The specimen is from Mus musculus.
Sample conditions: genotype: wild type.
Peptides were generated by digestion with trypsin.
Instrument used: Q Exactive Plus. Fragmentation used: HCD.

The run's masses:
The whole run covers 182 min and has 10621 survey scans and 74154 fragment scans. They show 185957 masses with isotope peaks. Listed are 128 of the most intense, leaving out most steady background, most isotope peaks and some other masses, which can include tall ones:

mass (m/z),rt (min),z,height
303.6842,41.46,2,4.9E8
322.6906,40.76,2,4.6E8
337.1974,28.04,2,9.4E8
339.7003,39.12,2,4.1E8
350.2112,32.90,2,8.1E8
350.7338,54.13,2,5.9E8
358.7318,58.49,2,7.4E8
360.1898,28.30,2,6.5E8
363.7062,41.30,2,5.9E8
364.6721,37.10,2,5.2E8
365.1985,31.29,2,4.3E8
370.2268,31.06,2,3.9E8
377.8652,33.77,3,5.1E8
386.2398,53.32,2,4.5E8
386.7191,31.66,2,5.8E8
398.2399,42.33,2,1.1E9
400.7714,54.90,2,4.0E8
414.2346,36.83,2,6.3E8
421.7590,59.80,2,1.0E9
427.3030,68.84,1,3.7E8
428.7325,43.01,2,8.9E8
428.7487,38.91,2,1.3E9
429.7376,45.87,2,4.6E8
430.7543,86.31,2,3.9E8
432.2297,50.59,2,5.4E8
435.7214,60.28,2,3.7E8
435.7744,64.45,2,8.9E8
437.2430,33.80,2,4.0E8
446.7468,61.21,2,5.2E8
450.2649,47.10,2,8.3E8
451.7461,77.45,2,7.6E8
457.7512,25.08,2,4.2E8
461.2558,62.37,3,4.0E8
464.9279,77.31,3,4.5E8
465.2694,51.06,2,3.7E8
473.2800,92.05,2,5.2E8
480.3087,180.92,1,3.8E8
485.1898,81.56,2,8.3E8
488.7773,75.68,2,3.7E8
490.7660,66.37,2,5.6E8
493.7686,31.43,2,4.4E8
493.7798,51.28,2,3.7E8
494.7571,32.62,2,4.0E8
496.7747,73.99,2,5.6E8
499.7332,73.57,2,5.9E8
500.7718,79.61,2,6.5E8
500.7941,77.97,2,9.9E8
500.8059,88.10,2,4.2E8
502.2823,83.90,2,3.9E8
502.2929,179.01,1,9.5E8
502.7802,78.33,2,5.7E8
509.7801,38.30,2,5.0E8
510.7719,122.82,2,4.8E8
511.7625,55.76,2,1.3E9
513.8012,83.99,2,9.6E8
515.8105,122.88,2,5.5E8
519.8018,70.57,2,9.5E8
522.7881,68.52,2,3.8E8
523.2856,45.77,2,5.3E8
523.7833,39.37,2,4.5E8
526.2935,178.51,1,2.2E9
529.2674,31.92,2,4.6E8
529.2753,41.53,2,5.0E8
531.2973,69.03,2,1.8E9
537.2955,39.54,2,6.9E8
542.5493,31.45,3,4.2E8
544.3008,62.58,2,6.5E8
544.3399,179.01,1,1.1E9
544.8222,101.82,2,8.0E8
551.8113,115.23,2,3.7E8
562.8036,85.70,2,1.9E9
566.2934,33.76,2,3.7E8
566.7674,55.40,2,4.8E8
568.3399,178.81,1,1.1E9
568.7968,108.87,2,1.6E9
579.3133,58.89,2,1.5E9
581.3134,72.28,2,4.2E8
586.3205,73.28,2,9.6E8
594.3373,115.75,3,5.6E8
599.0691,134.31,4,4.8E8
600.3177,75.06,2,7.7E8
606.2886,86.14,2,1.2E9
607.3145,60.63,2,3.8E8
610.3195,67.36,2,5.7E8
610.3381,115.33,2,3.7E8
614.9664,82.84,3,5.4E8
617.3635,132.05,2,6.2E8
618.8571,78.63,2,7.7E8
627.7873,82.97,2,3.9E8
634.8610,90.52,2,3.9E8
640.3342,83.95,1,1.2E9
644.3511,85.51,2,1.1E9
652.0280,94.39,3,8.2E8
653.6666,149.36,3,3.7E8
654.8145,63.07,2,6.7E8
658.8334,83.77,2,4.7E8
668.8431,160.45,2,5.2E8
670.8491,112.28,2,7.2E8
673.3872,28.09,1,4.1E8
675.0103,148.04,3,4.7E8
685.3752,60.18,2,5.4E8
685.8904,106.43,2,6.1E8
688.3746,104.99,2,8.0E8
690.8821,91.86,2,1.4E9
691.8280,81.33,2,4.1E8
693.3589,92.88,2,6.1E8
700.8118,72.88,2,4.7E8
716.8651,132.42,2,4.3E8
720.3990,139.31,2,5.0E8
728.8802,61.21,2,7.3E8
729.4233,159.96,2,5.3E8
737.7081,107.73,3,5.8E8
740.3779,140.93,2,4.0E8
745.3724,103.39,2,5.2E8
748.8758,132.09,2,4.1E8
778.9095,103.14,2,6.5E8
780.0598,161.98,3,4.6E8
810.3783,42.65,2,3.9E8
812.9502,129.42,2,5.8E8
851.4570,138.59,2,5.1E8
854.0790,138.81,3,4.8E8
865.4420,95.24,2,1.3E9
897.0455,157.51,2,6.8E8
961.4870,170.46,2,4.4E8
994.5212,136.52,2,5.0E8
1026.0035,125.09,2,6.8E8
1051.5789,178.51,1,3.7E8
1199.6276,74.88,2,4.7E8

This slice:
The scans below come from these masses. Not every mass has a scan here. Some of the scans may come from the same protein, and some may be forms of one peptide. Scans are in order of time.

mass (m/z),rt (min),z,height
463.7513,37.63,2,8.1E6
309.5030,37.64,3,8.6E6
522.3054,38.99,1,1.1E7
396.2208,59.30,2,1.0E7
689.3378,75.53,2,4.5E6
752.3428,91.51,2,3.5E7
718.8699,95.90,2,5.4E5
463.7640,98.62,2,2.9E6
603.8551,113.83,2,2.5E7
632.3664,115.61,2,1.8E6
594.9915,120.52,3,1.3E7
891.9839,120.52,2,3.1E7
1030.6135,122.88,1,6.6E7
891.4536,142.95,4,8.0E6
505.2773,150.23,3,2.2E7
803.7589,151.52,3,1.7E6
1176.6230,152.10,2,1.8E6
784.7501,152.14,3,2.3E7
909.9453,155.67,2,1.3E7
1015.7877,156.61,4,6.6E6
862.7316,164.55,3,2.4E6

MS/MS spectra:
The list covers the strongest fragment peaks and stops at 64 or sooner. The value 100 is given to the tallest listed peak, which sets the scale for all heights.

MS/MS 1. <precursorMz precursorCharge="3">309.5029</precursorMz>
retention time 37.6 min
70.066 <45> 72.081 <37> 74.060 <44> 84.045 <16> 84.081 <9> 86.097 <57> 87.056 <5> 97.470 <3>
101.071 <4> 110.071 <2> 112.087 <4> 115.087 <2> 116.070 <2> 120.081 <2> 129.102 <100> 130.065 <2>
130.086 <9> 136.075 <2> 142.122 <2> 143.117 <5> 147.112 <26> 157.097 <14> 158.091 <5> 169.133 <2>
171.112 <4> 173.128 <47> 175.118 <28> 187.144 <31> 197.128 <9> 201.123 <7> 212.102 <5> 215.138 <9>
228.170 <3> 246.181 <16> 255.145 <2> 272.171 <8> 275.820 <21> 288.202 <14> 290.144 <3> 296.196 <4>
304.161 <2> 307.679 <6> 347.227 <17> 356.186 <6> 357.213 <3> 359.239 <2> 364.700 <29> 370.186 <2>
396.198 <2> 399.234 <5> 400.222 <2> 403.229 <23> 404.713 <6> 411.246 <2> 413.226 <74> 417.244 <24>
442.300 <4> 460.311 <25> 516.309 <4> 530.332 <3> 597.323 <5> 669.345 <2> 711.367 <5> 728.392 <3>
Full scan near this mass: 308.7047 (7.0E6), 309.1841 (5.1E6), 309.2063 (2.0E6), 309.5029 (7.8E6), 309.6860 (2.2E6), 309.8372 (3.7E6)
Peak labels: y1+ +R = 175.118, y2+ +P = 272.171, y4++ +WR = 307.679, y5+ +N = 728.392, y5++ = 364.700, y6++ +P = 413.226, y6+++ = 275.820, y1-NH3+ = 158.091, y2-NH3+ = 255.145, y3-NH3+ = 411.246, y4-NH3+ = 597.323, y5-NH3+ = 711.367, y5-NH3++ = 356.186, y6-NH3++ = 404.713, a1+ = 74.060, a2+ = 171.112, immonium P = 70.066, immonium N = 87.056, immonium R-NH3 = 112.087
Rank 1: TPNWRPR
Estimated confidence: 99%

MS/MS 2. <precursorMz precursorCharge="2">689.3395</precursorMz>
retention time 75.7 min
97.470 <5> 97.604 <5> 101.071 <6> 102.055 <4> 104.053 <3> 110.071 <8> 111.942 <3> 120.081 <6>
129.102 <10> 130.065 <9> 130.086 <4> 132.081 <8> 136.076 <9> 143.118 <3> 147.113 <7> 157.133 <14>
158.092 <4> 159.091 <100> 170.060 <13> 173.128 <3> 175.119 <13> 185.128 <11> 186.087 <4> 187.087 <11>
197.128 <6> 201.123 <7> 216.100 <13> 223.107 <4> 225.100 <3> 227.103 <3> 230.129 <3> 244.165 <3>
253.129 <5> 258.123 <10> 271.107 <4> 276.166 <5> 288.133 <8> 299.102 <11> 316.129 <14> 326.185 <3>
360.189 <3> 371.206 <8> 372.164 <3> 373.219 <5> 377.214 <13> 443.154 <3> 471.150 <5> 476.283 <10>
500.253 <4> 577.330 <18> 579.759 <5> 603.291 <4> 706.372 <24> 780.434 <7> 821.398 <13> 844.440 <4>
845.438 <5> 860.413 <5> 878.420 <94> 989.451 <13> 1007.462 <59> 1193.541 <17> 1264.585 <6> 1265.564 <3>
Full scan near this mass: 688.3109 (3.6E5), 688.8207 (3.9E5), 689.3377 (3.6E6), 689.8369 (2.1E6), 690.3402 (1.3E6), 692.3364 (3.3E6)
Peak labels: y1+ +R = 175.119, y2+ +T = 276.166, y3+ +T = 377.214, y4+ +V = 476.283, y5+ +T = 577.330, y6+ +E = 706.372, y7+ +N(deam) = 821.398, y8+ +G = 878.420, y9+ +E = 1007.462, y10+ +W = 1193.541, y11+ +A = 1264.585, b2+ +LA = 185.128, b3+ +W = 371.206, b4+ +E = 500.253, y1-NH3+ = 158.092, y3-NH3+ = 360.189, y8-H2O+ = 860.413, y9-H2O+ = 989.451, a2+ = 157.133, TV-CO internal = 173.128, TV internal = 201.123, AW-CO internal = 230.129, AW internal = 258.123, WE-CO internal = 288.133, WE internal = 316.129, immonium E = 102.055, immonium W = 159.091
Rank 1: LAWEGN(deam)ETVTTR
Estimated confidence: 99%

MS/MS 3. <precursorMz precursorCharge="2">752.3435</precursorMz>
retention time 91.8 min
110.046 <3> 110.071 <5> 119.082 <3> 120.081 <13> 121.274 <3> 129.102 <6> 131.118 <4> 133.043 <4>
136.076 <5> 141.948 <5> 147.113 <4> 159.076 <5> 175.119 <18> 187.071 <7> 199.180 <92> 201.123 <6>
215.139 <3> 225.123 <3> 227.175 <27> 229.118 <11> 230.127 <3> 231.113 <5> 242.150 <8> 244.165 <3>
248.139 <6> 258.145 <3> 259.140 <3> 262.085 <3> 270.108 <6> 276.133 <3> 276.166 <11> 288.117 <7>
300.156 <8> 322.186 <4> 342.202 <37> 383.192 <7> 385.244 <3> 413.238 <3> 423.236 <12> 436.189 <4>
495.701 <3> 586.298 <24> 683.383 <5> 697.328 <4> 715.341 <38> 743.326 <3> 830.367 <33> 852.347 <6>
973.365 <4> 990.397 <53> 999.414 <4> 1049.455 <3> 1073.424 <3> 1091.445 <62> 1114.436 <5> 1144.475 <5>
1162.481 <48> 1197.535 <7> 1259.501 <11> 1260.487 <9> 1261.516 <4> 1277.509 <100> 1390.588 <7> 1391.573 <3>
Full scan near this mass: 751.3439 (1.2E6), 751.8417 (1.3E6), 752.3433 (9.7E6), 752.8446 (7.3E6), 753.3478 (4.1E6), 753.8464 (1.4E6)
Peak labels: y1+ +R = 175.119, y2+ +T = 276.166, y3+ +F = 423.236, y4+ +Y = 586.298, y5+ +E = 715.341, y6+ +D = 830.367, y7+ +C(cam) = 990.397, y7++ = 495.701, y8+ +T = 1091.445, y9+ +A = 1162.481, y10+ +N(deam) = 1277.509, y11+ +L = 1390.588, b2+ +LL = 227.175, b3+ +N(deam) = 342.202, b4+ +A = 413.238, y2-NH3+ = 259.140, y5-H2O+ = 697.328, y7-NH3+ = 973.365, y9-H2O+ = 1144.475, y10-H2O+ = 1259.501, y10-NH3+ = 1260.487, a2+ = 199.180, a4+ = 385.244, N(deam)A-CO internal = 159.076, N(deam)A internal = 187.071, LN(deam)-CO internal = 201.123, LN(deam) internal = 229.118, TC(cam) internal = 262.085, N(deam)AT-H2O internal = 270.108, N(deam)AT internal = 288.117, LN(deam)A internal = 300.156, immonium F = 120.081, immonium C(cam) = 133.043, immonium Y = 136.076
Rank 1: LLN(deam)ATC(cam)DEYFTR
Estimated confidence: 99%

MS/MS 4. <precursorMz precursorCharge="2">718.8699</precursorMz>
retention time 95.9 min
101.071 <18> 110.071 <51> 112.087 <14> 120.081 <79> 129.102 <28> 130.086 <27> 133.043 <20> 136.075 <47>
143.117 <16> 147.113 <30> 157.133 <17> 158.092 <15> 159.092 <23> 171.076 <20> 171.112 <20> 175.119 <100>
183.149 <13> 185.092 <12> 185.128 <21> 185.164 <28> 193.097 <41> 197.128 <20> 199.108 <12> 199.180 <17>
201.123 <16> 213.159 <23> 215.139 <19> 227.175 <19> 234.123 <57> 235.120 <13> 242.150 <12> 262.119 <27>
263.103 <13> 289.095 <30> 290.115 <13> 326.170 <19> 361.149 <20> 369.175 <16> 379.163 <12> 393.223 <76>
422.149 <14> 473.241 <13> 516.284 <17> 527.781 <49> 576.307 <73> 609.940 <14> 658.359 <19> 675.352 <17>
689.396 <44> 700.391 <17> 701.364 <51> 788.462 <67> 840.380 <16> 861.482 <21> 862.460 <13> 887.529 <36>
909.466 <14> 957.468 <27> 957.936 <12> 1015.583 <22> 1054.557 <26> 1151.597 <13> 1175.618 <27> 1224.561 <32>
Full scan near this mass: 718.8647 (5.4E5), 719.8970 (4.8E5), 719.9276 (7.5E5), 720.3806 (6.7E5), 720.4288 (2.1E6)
Peak labels: y1+ +R = 175.119, y5+ = 576.307, y6+ +I = 689.396, y7+ +V = 788.462, y8+ +V = 887.529, y9+ +Q = 1015.583, y10+ +C(cam) = 1175.618, b2+ +(cam)-GF = 262.119, b3+ +C(cam) = 422.149, y1-NH3+ = 158.092, a2+ = 234.123, immonium Q = 101.071, immonium R-NH3 = 112.087, immonium F = 120.081, immonium C(cam) = 133.043
Rank 1: (cam)-GFC(cam)QVVISSNLR
Estimated confidence: 65%

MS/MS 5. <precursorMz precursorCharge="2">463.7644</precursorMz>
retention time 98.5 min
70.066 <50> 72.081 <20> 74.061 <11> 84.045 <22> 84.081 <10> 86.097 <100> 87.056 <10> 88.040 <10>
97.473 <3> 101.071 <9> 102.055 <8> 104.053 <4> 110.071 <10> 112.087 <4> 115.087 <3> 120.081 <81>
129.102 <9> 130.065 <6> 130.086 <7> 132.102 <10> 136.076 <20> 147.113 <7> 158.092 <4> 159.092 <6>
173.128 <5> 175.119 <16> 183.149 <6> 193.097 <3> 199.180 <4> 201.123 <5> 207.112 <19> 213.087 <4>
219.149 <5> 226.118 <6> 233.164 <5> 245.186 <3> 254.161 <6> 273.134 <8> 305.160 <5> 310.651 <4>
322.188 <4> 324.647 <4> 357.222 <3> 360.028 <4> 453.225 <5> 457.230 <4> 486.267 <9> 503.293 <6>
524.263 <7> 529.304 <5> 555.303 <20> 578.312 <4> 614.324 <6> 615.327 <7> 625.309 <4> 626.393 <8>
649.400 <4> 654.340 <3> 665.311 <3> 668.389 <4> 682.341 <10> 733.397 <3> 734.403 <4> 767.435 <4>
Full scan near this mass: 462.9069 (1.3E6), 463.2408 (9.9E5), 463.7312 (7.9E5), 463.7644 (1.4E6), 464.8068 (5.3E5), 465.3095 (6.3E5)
Peak labels: none made
Rank 1: no confident match

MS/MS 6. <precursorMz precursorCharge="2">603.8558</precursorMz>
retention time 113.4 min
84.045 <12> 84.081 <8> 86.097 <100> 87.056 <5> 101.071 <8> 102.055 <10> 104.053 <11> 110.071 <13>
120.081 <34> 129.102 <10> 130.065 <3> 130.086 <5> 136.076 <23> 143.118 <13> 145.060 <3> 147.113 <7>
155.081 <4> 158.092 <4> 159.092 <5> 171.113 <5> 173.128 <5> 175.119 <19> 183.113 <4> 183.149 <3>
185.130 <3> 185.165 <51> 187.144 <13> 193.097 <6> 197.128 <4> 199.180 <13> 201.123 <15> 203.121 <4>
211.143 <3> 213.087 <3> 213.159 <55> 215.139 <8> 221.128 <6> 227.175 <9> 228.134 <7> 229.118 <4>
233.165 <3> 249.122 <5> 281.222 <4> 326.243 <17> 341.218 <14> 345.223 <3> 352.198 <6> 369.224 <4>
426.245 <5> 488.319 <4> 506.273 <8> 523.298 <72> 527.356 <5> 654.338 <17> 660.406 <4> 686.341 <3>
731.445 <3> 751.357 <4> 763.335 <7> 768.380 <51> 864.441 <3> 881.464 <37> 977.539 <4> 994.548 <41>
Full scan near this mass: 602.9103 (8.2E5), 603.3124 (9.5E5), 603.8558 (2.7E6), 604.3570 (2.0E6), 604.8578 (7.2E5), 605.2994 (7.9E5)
Peak labels: y1+ +R = 175.119, y3+ +PP = 369.224, y4+ +G = 426.245, y5+ +P = 523.298, y6+ +M = 654.338, y7+ +N = 768.380, y8+ +L = 881.464, y9+ +L = 994.548, b2+ +LV = 213.159, b3+ +L = 326.243, y1-NH3+ = 158.092, y3-NH3+ = 352.198, y5-NH3+ = 506.273, y7-NH3+ = 751.357, y8-NH3+ = 864.441, a2+ = 185.165, PG internal = 155.081, LL-CO internal = 199.180, LL internal = 227.175, LN internal = 228.134, LLN internal = 341.218, immonium L/I = 86.097, immonium N = 87.056, immonium M = 104.053
Rank 1: LVLLNMPGPPR
Estimated confidence: 99%

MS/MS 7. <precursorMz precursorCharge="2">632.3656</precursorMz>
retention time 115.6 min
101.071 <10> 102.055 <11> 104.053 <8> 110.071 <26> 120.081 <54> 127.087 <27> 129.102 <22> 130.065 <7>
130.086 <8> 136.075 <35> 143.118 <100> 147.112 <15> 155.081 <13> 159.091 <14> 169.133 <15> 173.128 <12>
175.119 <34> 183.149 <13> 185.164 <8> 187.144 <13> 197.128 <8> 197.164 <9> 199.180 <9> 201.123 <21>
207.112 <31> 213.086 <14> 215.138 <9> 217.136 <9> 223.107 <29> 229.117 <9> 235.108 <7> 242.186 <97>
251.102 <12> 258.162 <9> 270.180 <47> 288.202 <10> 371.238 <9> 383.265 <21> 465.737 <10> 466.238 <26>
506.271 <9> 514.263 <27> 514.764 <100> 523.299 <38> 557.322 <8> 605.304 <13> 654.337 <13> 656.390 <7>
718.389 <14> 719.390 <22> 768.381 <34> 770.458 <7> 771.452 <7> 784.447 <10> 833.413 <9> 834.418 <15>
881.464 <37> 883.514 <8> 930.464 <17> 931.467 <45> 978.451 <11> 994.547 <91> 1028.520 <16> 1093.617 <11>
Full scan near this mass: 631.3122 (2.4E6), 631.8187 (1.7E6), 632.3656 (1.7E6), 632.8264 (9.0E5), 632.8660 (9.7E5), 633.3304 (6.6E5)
Compared with scan 6, this peptide measures about 57.02 Da heavier. Recurring here: scan 6's y1+, y5+, y6+, y7+, y8+ and y9+. Moved by the same mass: that scan's b2+ to 270.180, b3+ to 383.265.
Peak labels: y1+ +R = 175.119, y5+ = 523.299, y6+ +M = 654.337, y7+ +N = 768.381, y8+ +L = 881.464, y9+ +L = 994.547, y10+ +V = 1093.617, b2+ +(cam)-LV = 270.180, b3+ +L = 383.265, y5-NH3+ = 506.271, a1+ = 143.118, a2+ = 242.186, immonium M = 104.053
Rank 1: (cam)-LVLLNMPGPPR
Estimated confidence: 80%

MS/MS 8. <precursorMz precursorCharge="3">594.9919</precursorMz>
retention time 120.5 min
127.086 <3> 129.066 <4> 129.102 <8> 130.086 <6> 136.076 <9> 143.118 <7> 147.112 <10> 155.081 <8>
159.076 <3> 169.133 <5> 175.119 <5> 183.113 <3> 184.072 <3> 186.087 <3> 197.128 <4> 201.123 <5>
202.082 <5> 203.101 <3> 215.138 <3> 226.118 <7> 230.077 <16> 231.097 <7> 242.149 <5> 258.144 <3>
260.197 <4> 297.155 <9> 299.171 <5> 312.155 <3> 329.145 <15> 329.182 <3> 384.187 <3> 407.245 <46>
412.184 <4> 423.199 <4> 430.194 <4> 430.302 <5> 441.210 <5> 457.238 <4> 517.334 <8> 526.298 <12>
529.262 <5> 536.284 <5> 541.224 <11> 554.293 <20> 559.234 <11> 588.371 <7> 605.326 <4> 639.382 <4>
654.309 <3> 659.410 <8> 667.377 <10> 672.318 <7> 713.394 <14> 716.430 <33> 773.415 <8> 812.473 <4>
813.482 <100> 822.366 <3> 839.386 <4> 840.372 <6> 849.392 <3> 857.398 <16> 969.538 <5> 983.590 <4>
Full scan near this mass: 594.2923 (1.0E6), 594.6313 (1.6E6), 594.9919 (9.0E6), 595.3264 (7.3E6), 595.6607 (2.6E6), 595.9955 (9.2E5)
Peak labels: y1+ +K = 147.112, y2+ +I = 260.197, y4+ +GL = 430.302, y5+ +S = 517.334, y6+ +A = 588.371, y7+ +A = 659.410, y8+ +G = 716.430, y9+ +P = 813.482, y9++ = 407.245, y11+ +GI = 983.590, b2+ +N(deam)N = 230.077, b3+ +V = 329.145, b4+ +T = 430.194, b5+ +E = 559.234, b6+ +I = 672.318, b8+ +QG = 857.398, y1-H2O+ = 129.102, y1-NH3+ = 130.086, b4-H2O+ = 412.184, b5-H2O+ = 541.224, b6-H2O+ = 654.309, b8-H2O+ = 839.386, b8-NH3+ = 840.372, a2+ = 202.082, PG-CO internal = 127.086, GA internal = 129.066, PG internal = 155.081, AS internal = 159.076, VT-H2O internal = 183.113, QG internal = 186.087, VT internal = 201.123, TE-CO internal = 203.101, PGA internal = 226.118, TE internal = 231.097, IQ internal = 242.149, SGL internal = 258.144, PGAA internal = 297.155, IQG internal = 299.171, ASGL internal = 329.182, PGAAS internal = 384.187, PGAASG internal = 441.210
Rank 1: N(deam)NVTEIQGIPGAASGLIK
Estimated confidence: 75%
Other candidates: NN(deam)VTEIQGIPGAASGLIK [25%]
The site of the modification is ambiguous.

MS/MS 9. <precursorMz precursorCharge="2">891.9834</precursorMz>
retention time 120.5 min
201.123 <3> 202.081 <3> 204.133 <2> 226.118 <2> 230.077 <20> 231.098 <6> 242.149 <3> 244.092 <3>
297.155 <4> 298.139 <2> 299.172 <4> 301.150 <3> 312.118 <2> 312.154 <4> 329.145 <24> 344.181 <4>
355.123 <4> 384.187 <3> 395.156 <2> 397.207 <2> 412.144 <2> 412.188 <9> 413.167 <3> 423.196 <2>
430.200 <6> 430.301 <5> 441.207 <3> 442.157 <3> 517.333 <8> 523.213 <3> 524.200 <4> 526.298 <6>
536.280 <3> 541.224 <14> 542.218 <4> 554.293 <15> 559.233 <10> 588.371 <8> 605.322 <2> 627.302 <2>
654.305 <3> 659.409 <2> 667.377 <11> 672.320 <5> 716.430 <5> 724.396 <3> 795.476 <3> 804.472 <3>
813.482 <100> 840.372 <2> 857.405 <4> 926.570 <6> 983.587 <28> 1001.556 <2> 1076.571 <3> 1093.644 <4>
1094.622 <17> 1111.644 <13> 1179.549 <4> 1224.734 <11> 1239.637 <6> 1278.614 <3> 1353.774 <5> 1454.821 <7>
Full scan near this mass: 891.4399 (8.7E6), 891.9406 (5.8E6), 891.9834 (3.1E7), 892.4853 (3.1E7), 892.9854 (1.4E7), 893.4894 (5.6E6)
Peak labels: y4+ = 430.301, y5+ +S = 517.333, y6+ +A = 588.371, y7+ +A = 659.409, y8+ +G = 716.430, y9+ +P = 813.482, y10+ +I = 926.570, y11+ +G = 983.587, y12+ +Q = 1111.644, y13+ +I = 1224.734, y14+ +E = 1353.774, y15+ +T = 1454.821, b2+ +NN(deam) = 230.077, b3+ +V = 329.145, b5+ +TE = 559.233, b6+ +I = 672.320, b8+ +QG = 857.405, y9-H2O+ = 795.476, y12-H2O+ = 1093.644, y12-NH3+ = 1094.622, b3-NH3+ = 312.118, b4-NH3+ = 413.167, b5-H2O+ = 541.224, b6-H2O+ = 654.305, b8-NH3+ = 840.372, a2+ = 202.081, a3+ = 301.150, VT internal = 201.123, PGA internal = 226.118, TE internal = 231.098, IQ internal = 242.149, PGAA internal = 297.155, IQG internal = 299.172, TEI internal = 344.181, PGAAS internal = 384.187, PGAASG internal = 441.207
Rank 1: NN(deam)VTEIQGIPGAASGLIK
Estimated confidence: 55%
Other candidates: N(deam)NVTEIQGIPGAASGLIK [40%]
The site of the modification is ambiguous.

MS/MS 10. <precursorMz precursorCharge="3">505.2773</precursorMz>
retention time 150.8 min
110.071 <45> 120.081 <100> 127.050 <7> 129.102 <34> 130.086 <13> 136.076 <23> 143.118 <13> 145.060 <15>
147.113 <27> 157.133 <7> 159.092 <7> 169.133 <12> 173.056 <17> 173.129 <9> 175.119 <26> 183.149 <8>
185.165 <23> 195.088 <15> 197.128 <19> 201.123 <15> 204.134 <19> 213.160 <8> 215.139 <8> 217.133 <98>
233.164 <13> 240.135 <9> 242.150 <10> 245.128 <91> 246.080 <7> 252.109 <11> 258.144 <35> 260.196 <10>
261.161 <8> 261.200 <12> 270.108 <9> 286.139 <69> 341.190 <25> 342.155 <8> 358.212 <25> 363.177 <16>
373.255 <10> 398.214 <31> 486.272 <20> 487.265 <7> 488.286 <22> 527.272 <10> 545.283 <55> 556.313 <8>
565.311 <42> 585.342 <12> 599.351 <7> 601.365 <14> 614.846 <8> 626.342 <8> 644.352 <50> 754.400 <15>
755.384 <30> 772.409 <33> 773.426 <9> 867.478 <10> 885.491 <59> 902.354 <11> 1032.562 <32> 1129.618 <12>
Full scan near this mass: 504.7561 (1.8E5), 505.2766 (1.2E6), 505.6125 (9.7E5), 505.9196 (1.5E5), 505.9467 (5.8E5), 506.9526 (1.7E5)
Peak labels: y1+ +K = 147.113, y2+ +G = 204.134, y3+ +H = 341.190, y4+ +G = 398.214, y5+ +F = 545.283, y6+ +V = 644.352, y7+ +Q = 772.409, y8+ +L = 885.491, y9+ +F = 1032.562, y10+ +P = 1129.618, y10++ = 565.311, y11++ +V = 614.846, b2+ +DG = 173.056, b3+ +I = 286.139, y1-H2O+ = 129.102, y1-NH3+ = 130.086, y7-NH3+ = 755.384, a2+ = 145.060, a3+ = 258.144, VP-CO internal = 169.133, IV-CO internal = 185.165, GH internal = 195.088, VP internal = 197.128, IV internal = 213.160, PF-CO internal = 217.133, FL-CO internal = 233.164, LQ internal = 242.150, PF internal = 245.128, GHG internal = 252.109, FL internal = 261.161, FGH internal = 342.155, PFL internal = 358.212, PFLQ internal = 486.272, FLQV internal = 488.286, PFLQV internal = 585.342, immonium H = 110.071, immonium F = 120.081
Rank 1: DGIVPFLQVFGHGK
Estimated confidence: 99%

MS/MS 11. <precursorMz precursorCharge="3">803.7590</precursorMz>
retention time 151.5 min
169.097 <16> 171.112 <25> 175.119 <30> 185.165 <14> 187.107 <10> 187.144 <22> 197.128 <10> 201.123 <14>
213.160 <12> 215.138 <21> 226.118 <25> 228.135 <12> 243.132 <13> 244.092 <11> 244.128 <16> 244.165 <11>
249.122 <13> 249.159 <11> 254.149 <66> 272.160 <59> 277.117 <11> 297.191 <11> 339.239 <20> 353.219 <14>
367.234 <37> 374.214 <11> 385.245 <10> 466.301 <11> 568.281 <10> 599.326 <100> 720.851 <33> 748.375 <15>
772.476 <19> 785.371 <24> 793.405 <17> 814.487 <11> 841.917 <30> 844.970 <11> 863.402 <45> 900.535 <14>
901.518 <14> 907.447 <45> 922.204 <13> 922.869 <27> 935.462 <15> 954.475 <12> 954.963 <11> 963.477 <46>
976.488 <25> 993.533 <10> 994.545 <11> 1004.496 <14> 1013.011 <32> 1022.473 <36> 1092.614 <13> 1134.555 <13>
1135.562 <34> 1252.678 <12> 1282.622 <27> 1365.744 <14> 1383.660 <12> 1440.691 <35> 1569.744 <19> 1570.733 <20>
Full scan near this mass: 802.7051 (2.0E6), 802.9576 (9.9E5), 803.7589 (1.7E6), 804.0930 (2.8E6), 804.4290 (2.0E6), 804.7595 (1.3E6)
Peak labels: y1+ +R = 175.119, y3+ +AQ = 374.214, y5+ +PQ = 599.326, y6+ +H(cam) = 793.405, y7+ +N = 907.447, y8+ +D = 1022.473, y9+ +L = 1135.562, y9++ = 568.281, y10+ +F = 1282.622, y11+ +T = 1383.660, y12+ +G = 1440.691, y12++ = 720.851, y13+ +E = 1569.744, y13++ = 785.371, y14++ +L = 841.917, y17++ +GSV = 963.477, y18++ +V = 1013.011, b2+ +GL = 171.112, b3+ +T = 272.160, b4+ +I = 385.245, y17-H2O++ = 954.475, y17-NH3++ = 954.963, y18-NH3++ = 1004.496, b3-H2O+ = 254.149, b4-H2O+ = 367.234, b5-H2O+ = 466.301, a3+ = 244.165, SV-H2O internal = 169.097, IV-CO internal = 185.165, SV internal = 187.107, LT-CO internal = 187.144, LT-H2O internal = 197.128, IV internal = 213.160, LT internal = 215.138, PQ internal = 226.118, LE internal = 243.132, VGS internal = 244.128, TF internal = 249.122
Rank 1: GLTIVGSVLEGTFLDNH(cam)PQAQR
Estimated confidence: 90%

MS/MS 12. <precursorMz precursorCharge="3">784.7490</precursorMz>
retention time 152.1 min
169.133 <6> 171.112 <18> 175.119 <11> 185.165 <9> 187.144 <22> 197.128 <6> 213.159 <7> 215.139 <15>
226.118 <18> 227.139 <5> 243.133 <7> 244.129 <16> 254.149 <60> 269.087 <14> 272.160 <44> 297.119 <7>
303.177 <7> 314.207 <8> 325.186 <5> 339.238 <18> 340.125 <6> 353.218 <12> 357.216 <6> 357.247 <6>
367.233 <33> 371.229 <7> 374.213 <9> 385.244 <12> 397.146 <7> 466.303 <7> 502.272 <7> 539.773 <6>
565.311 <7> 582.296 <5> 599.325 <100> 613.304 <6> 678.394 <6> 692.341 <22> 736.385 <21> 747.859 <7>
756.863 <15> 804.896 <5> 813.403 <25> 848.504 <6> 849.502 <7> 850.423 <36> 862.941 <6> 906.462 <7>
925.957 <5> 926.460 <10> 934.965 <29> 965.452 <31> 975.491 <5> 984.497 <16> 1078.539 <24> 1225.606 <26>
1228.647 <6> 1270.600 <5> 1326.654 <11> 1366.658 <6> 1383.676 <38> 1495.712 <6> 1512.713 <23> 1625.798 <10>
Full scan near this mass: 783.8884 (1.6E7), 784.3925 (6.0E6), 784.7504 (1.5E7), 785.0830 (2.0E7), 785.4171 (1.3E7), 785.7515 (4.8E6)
Relative to scan 11, this peptide measures about 57.03 Da lighter. The peaks in common include scan 11's b2+, b3+, b4+, y1+, y3+ and y5+. Shifted by that mass, divided by the ion's charge: that scan's y6+ to 736.385, y7+ to 850.423, y8+ to 965.452, y9+ to 1078.539, y9++ to 539.773.
Peak labels: y1+ +R = 175.119, y2+ +Q = 303.177, y3+ +A = 374.213, y4+ +Q = 502.272, y5+ +P = 599.325, y6+ +H = 736.385, y7+ +N = 850.423, y8+ +D = 965.452, y9+ +L = 1078.539, y9++ = 539.773, y10+ +F = 1225.606, y10++ = 613.304, y11+ +T = 1326.654, y12+ +G = 1383.676, y12++ = 692.341, y13+ +E = 1512.713, y13++ = 756.863, y14+ +L = 1625.798, y14++ = 813.403, y15++ +V = 862.941, y16++ +S = 906.462, y17++ +G = 934.965, y18++ +V = 984.497, b2+ +GL = 171.112, b3+ +T = 272.160, b4+ +I = 385.244, y5-NH3+ = 582.296, y12-NH3+ = 1366.658, y13-H2O++ = 747.859, y14-NH3++ = 804.896, y17-H2O++ = 925.957, y17-NH3++ = 926.460, y18-H2O++ = 975.491, b3-H2O+ = 254.149, b4-H2O+ = 367.233, b5-H2O+ = 466.303, a4+ = 357.247, IV-CO internal = 185.165, LT-CO internal = 187.144, LT-H2O internal = 197.128, IV internal = 213.159, LT internal = 215.139, PQ internal = 226.118, LE internal = 243.133, VGS internal = 244.129, TIV internal = 314.207, IVGS internal = 357.216, TIVG internal = 371.229
Rank 1: GLTIVGSVLEGTFLDNHPQAQR
Estimated confidence: 99%

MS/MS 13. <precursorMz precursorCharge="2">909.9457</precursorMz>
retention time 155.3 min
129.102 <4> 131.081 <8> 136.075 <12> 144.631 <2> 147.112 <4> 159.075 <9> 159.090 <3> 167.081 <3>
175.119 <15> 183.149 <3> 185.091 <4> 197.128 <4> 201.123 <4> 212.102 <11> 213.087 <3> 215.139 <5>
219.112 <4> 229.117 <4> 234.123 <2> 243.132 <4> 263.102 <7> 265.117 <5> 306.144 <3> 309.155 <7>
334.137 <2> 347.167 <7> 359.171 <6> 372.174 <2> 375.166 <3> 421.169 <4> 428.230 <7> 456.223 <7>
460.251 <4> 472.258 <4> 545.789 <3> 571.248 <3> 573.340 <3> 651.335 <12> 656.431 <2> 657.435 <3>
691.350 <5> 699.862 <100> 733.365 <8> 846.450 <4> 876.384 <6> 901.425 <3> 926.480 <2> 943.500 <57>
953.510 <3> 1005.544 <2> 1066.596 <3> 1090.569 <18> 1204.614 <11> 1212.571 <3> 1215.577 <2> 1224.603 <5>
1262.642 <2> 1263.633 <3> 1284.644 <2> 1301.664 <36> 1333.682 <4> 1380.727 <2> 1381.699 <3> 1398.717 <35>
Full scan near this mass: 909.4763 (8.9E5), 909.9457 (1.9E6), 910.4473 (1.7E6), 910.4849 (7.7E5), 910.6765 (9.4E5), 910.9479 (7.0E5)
Peak labels: y1+ +R = 175.119, y3+ +GN(deam) = 347.167, y4+ +L = 460.251, y5+ +L = 573.340, y6+ +C(cam) = 733.365, y7+ +I = 846.450, y8+ +P = 943.500, y8++ = 472.258, y9+ +F = 1090.569, y9++ = 545.789, y10+ +N = 1204.614, y11+ +P = 1301.664, y11++ = 651.335, y12+ +P = 1398.717, y12++ = 699.862, b2+ +SA = 159.075, b3+ +F = 306.144, b4+ +D = 421.169, b8+ = 876.384, y8-NH3+ = 926.480, y11-NH3+ = 1284.644, y12-NH3+ = 1381.699, y12-NH3++ = 691.350, a2+ = 131.081, prec-NH3++ = 901.425, DP-CO internal = 185.091, PN internal = 212.102, DP internal = 213.087, AF internal = 219.112, FD internal = 263.102, PPN internal = 309.155, AFD internal = 334.137, PNF internal = 359.171, PPNF internal = 456.223
Rank 1: SAFDPPNFPIC(cam)LLGN(deam)R
Estimated confidence: 98%

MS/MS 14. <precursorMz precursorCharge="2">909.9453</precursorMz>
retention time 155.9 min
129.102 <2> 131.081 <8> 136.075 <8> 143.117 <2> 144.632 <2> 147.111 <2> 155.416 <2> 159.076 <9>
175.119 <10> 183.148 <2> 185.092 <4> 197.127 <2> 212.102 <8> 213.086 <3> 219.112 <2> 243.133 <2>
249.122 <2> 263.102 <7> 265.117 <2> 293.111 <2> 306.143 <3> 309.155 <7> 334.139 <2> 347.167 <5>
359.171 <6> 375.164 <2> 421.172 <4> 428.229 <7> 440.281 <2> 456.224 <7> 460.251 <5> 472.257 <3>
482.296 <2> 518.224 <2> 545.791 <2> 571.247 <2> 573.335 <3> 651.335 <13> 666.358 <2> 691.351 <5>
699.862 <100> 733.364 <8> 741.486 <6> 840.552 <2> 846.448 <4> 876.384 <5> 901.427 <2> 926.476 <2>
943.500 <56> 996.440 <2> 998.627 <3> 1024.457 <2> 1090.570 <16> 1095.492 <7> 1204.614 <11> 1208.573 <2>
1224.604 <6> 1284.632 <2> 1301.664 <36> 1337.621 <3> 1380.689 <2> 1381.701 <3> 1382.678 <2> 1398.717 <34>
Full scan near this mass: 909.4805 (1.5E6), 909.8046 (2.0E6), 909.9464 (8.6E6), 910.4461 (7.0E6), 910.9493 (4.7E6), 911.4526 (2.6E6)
Same precursor as scan 13. Recurring here: that scan's y8++, y9+, y9++, y10+, y11+, y11++, y12+ and y12++.
Peak labels: y1+ +R = 175.119, y3+ +GN(deam) = 347.167, y4+ +L = 460.251, y5+ +L = 573.335, y6+ +C(cam) = 733.364, y7+ +I = 846.448, y8+ +P = 943.500, y8++ = 472.257, y9+ +F = 1090.570, y9++ = 545.791, y10+ +N = 1204.614, y11+ +P = 1301.664, y11++ = 651.335, y12+ +P = 1398.717, y12++ = 699.862, b2+ +SA = 159.076, b3+ +F = 306.143, b4+ +D = 421.172, b5+ +P = 518.224, b8+ +PNF = 876.384, y8-NH3+ = 926.476, y11-NH3+ = 1284.632, y12-NH3+ = 1381.701, y12-NH3++ = 691.351, a2+ = 131.081, prec-NH3++ = 901.427, DP-CO internal = 185.092, PN internal = 212.102, DP internal = 213.086, AF internal = 219.112, FD internal = 263.102, PPN internal = 309.155, AFD internal = 334.139, PNF internal = 359.171, PPNF internal = 456.224, PPNFPI internal = 666.358
Rank 1: SAFDPPNFPIC(cam)LLGN(deam)R
Estimated confidence: 98%

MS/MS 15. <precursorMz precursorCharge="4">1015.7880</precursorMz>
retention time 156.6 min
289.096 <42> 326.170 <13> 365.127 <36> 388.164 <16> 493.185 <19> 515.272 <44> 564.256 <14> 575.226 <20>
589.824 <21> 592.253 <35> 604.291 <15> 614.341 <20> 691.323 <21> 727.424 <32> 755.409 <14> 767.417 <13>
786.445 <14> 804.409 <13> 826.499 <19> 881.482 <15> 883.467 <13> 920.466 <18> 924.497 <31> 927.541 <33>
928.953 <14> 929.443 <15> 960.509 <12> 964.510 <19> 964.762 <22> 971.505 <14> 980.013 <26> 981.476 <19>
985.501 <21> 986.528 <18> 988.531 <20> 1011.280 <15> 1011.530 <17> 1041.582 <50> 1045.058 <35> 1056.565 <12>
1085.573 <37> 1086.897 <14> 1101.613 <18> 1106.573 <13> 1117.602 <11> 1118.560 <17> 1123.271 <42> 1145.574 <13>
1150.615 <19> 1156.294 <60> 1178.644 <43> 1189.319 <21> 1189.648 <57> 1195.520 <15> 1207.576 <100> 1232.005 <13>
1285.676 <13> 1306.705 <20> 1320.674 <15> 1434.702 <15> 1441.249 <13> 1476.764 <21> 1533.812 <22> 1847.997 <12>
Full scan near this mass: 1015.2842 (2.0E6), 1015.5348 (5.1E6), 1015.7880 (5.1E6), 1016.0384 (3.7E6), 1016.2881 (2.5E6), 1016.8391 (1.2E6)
Peak labels: y4+ = 515.272, y5+ +V = 614.341, y6+ +L = 727.424, y7+ +V = 826.499, y8+ +T = 927.541, y9+ +N = 1041.582, y10+ +H = 1178.644, y10++ = 589.824, y11+ +Q = 1306.705, y14+ +GGL = 1533.812, y14++ = 767.417, y18+ = 1847.997, y18++ = 924.497, y19++ +Q = 988.531, y20++ +I = 1045.058, y21++ +L = 1101.613, y30+++ = 1056.565, y31+++ +S = 1085.573, y32+++ +I = 1123.271, y33+++ +V = 1156.294, y34+++ +V = 1189.319, y35+++ +Q = 1232.005, b3+ +GFC(cam) = 365.127, b4+ +Q = 493.185, b5+ +V = 592.253, b6+ +V = 691.323, b7+ +I = 804.409, b17++ = 928.953, b18++ +L = 985.501, y19-NH3++ = 980.013, b5-NH3+ = 575.226, a5+ = 564.256, C(cam)Q internal = 289.096, C(cam)QV internal = 388.164, y34+++ isotope = 1189.648
Rank 1: GFC(cam)QVVISSNLRDGVSHLIQSGGLGGLQHNTVLVGWPR with an M+2 precursor
Estimated confidence: 98%

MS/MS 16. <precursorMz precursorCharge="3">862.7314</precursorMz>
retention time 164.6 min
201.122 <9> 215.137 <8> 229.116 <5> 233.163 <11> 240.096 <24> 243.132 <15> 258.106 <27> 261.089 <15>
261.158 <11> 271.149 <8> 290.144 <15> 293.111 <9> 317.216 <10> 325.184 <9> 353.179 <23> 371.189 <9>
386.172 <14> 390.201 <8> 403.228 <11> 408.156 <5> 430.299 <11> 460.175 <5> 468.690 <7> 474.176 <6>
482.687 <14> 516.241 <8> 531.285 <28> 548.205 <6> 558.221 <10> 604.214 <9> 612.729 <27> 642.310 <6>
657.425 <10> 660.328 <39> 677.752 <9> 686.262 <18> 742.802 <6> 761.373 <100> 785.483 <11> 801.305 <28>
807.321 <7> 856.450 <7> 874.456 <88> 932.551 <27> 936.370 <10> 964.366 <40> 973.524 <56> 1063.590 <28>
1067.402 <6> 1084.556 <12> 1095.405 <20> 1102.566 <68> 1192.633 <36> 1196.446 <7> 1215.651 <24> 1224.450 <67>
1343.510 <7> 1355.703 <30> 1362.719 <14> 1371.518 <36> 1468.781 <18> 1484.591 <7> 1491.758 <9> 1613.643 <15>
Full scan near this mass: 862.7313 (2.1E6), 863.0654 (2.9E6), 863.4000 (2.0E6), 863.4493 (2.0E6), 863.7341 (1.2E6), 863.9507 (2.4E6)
Peak labels: y2+ +DR = 290.144, y3+ +L = 403.228, y4+ +Q = 531.285, y5+ +E = 660.328, y6+ +T = 761.373, y7+ +L = 874.456, y8+ +V = 973.524, y9+ +E = 1102.566, y10+ +L = 1215.651, y11+ +F = 1362.719, y12+ +E = 1491.758, b2+ +NR = 271.149, b3+ +N(deam) = 386.172, b5+ +GD = 558.221, b7+ +EN = 801.305, b8+ +Y = 964.366, b8++ = 482.687, b9+ +M = 1095.405, b9++ = 548.205, b10+ +E = 1224.450, b10++ = 612.729, b11+ +F = 1371.518, b11++ = 686.262, b12+ +L = 1484.591, b12++ = 742.802, b13+ +E = 1613.643, b13++ = 807.321, y5-H2O+ = 642.310, y7-H2O+ = 856.450, y9-H2O+ = 1084.556, b8-NH3++ = 474.176, b10-NH3++ = 604.214, b11-NH3++ = 677.752, a8+ = 936.370, EV-CO internal = 201.122, LT internal = 215.137, EV internal = 229.116, FL-CO internal = 233.163, EQ-H2O internal = 240.096, LE internal = 243.132, EQ internal = 258.106, ME internal = 261.089, FL internal = 261.158, EQL-H2O internal = 353.179, EQL internal = 371.189, EFL internal = 390.201, MEF internal = 408.156
Rank 1: NRN(deam)GDENYMEFLEVLTEQLDR
Estimated confidence: 95%

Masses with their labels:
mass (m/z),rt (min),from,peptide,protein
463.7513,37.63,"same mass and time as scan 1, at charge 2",TPNWRPR,Slc12a5 (or a close relative)
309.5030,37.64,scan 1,TPNWRPR,Slc12a5 (or a close relative)
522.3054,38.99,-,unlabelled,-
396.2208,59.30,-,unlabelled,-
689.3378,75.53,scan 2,LAWEGN(deam)ETVTTR,Slc12a5
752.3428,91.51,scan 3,LLN(deam)ATC(cam)DEYFTR,Slc12a5
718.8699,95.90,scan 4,(cam)-GFC(cam)QVVISSNLR (uncertain),"Slc12a5, if the peptide is right"
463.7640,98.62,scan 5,unlabelled,-
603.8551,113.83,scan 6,LVLLNMPGPPR,Slc12a5 (or a close relative)
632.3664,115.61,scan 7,(cam)-LVLLNMPGPPR (uncertain),"Slc12a5 (or a close relative), if the peptide is right"
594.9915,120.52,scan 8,N(deam)NVTEIQGIPGAASGLIK (site uncertain),Slc12a5
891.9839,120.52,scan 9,NN(deam)VTEIQGIPGAASGLIK (site uncertain),Slc12a5
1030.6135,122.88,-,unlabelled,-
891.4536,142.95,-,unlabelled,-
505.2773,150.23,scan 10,DGIVPFLQVFGHGK,Slc12a5
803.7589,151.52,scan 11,GLTIVGSVLEGTFLDNH(cam)PQAQR,Slc12a5
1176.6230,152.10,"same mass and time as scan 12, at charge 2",GLTIVGSVLEGTFLDNHPQAQR,Slc12a5
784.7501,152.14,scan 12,GLTIVGSVLEGTFLDNHPQAQR,Slc12a5
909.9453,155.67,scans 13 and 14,SAFDPPNFPIC(cam)LLGN(deam)R,Slc12a5
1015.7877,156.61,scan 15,GFC(cam)QVVISSNLRDGVSHLIQSGGLGGLQHNTVLVGWPR with an M+2 precursor,Slc12a5
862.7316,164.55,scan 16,NRN(deam)GDENYMEFLEVLTEQLDR,Slc12a5

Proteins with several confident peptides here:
- Scans 1, 2, 3, 6, 8, 9, 10, 11, 12, 13, 14, 15 and 16: 10 peptides of Solute carrier family 12 member 5 (Slc12a5, Q91V14). These scans cover residues 300-315, 328-339, 349-378, 539-552, 607-613, 726-747, 763-800 and 1091-1122 of its 1138 residues. 2 of the peptides could also come from a close relative. Scans 4 and 7 may belong here too.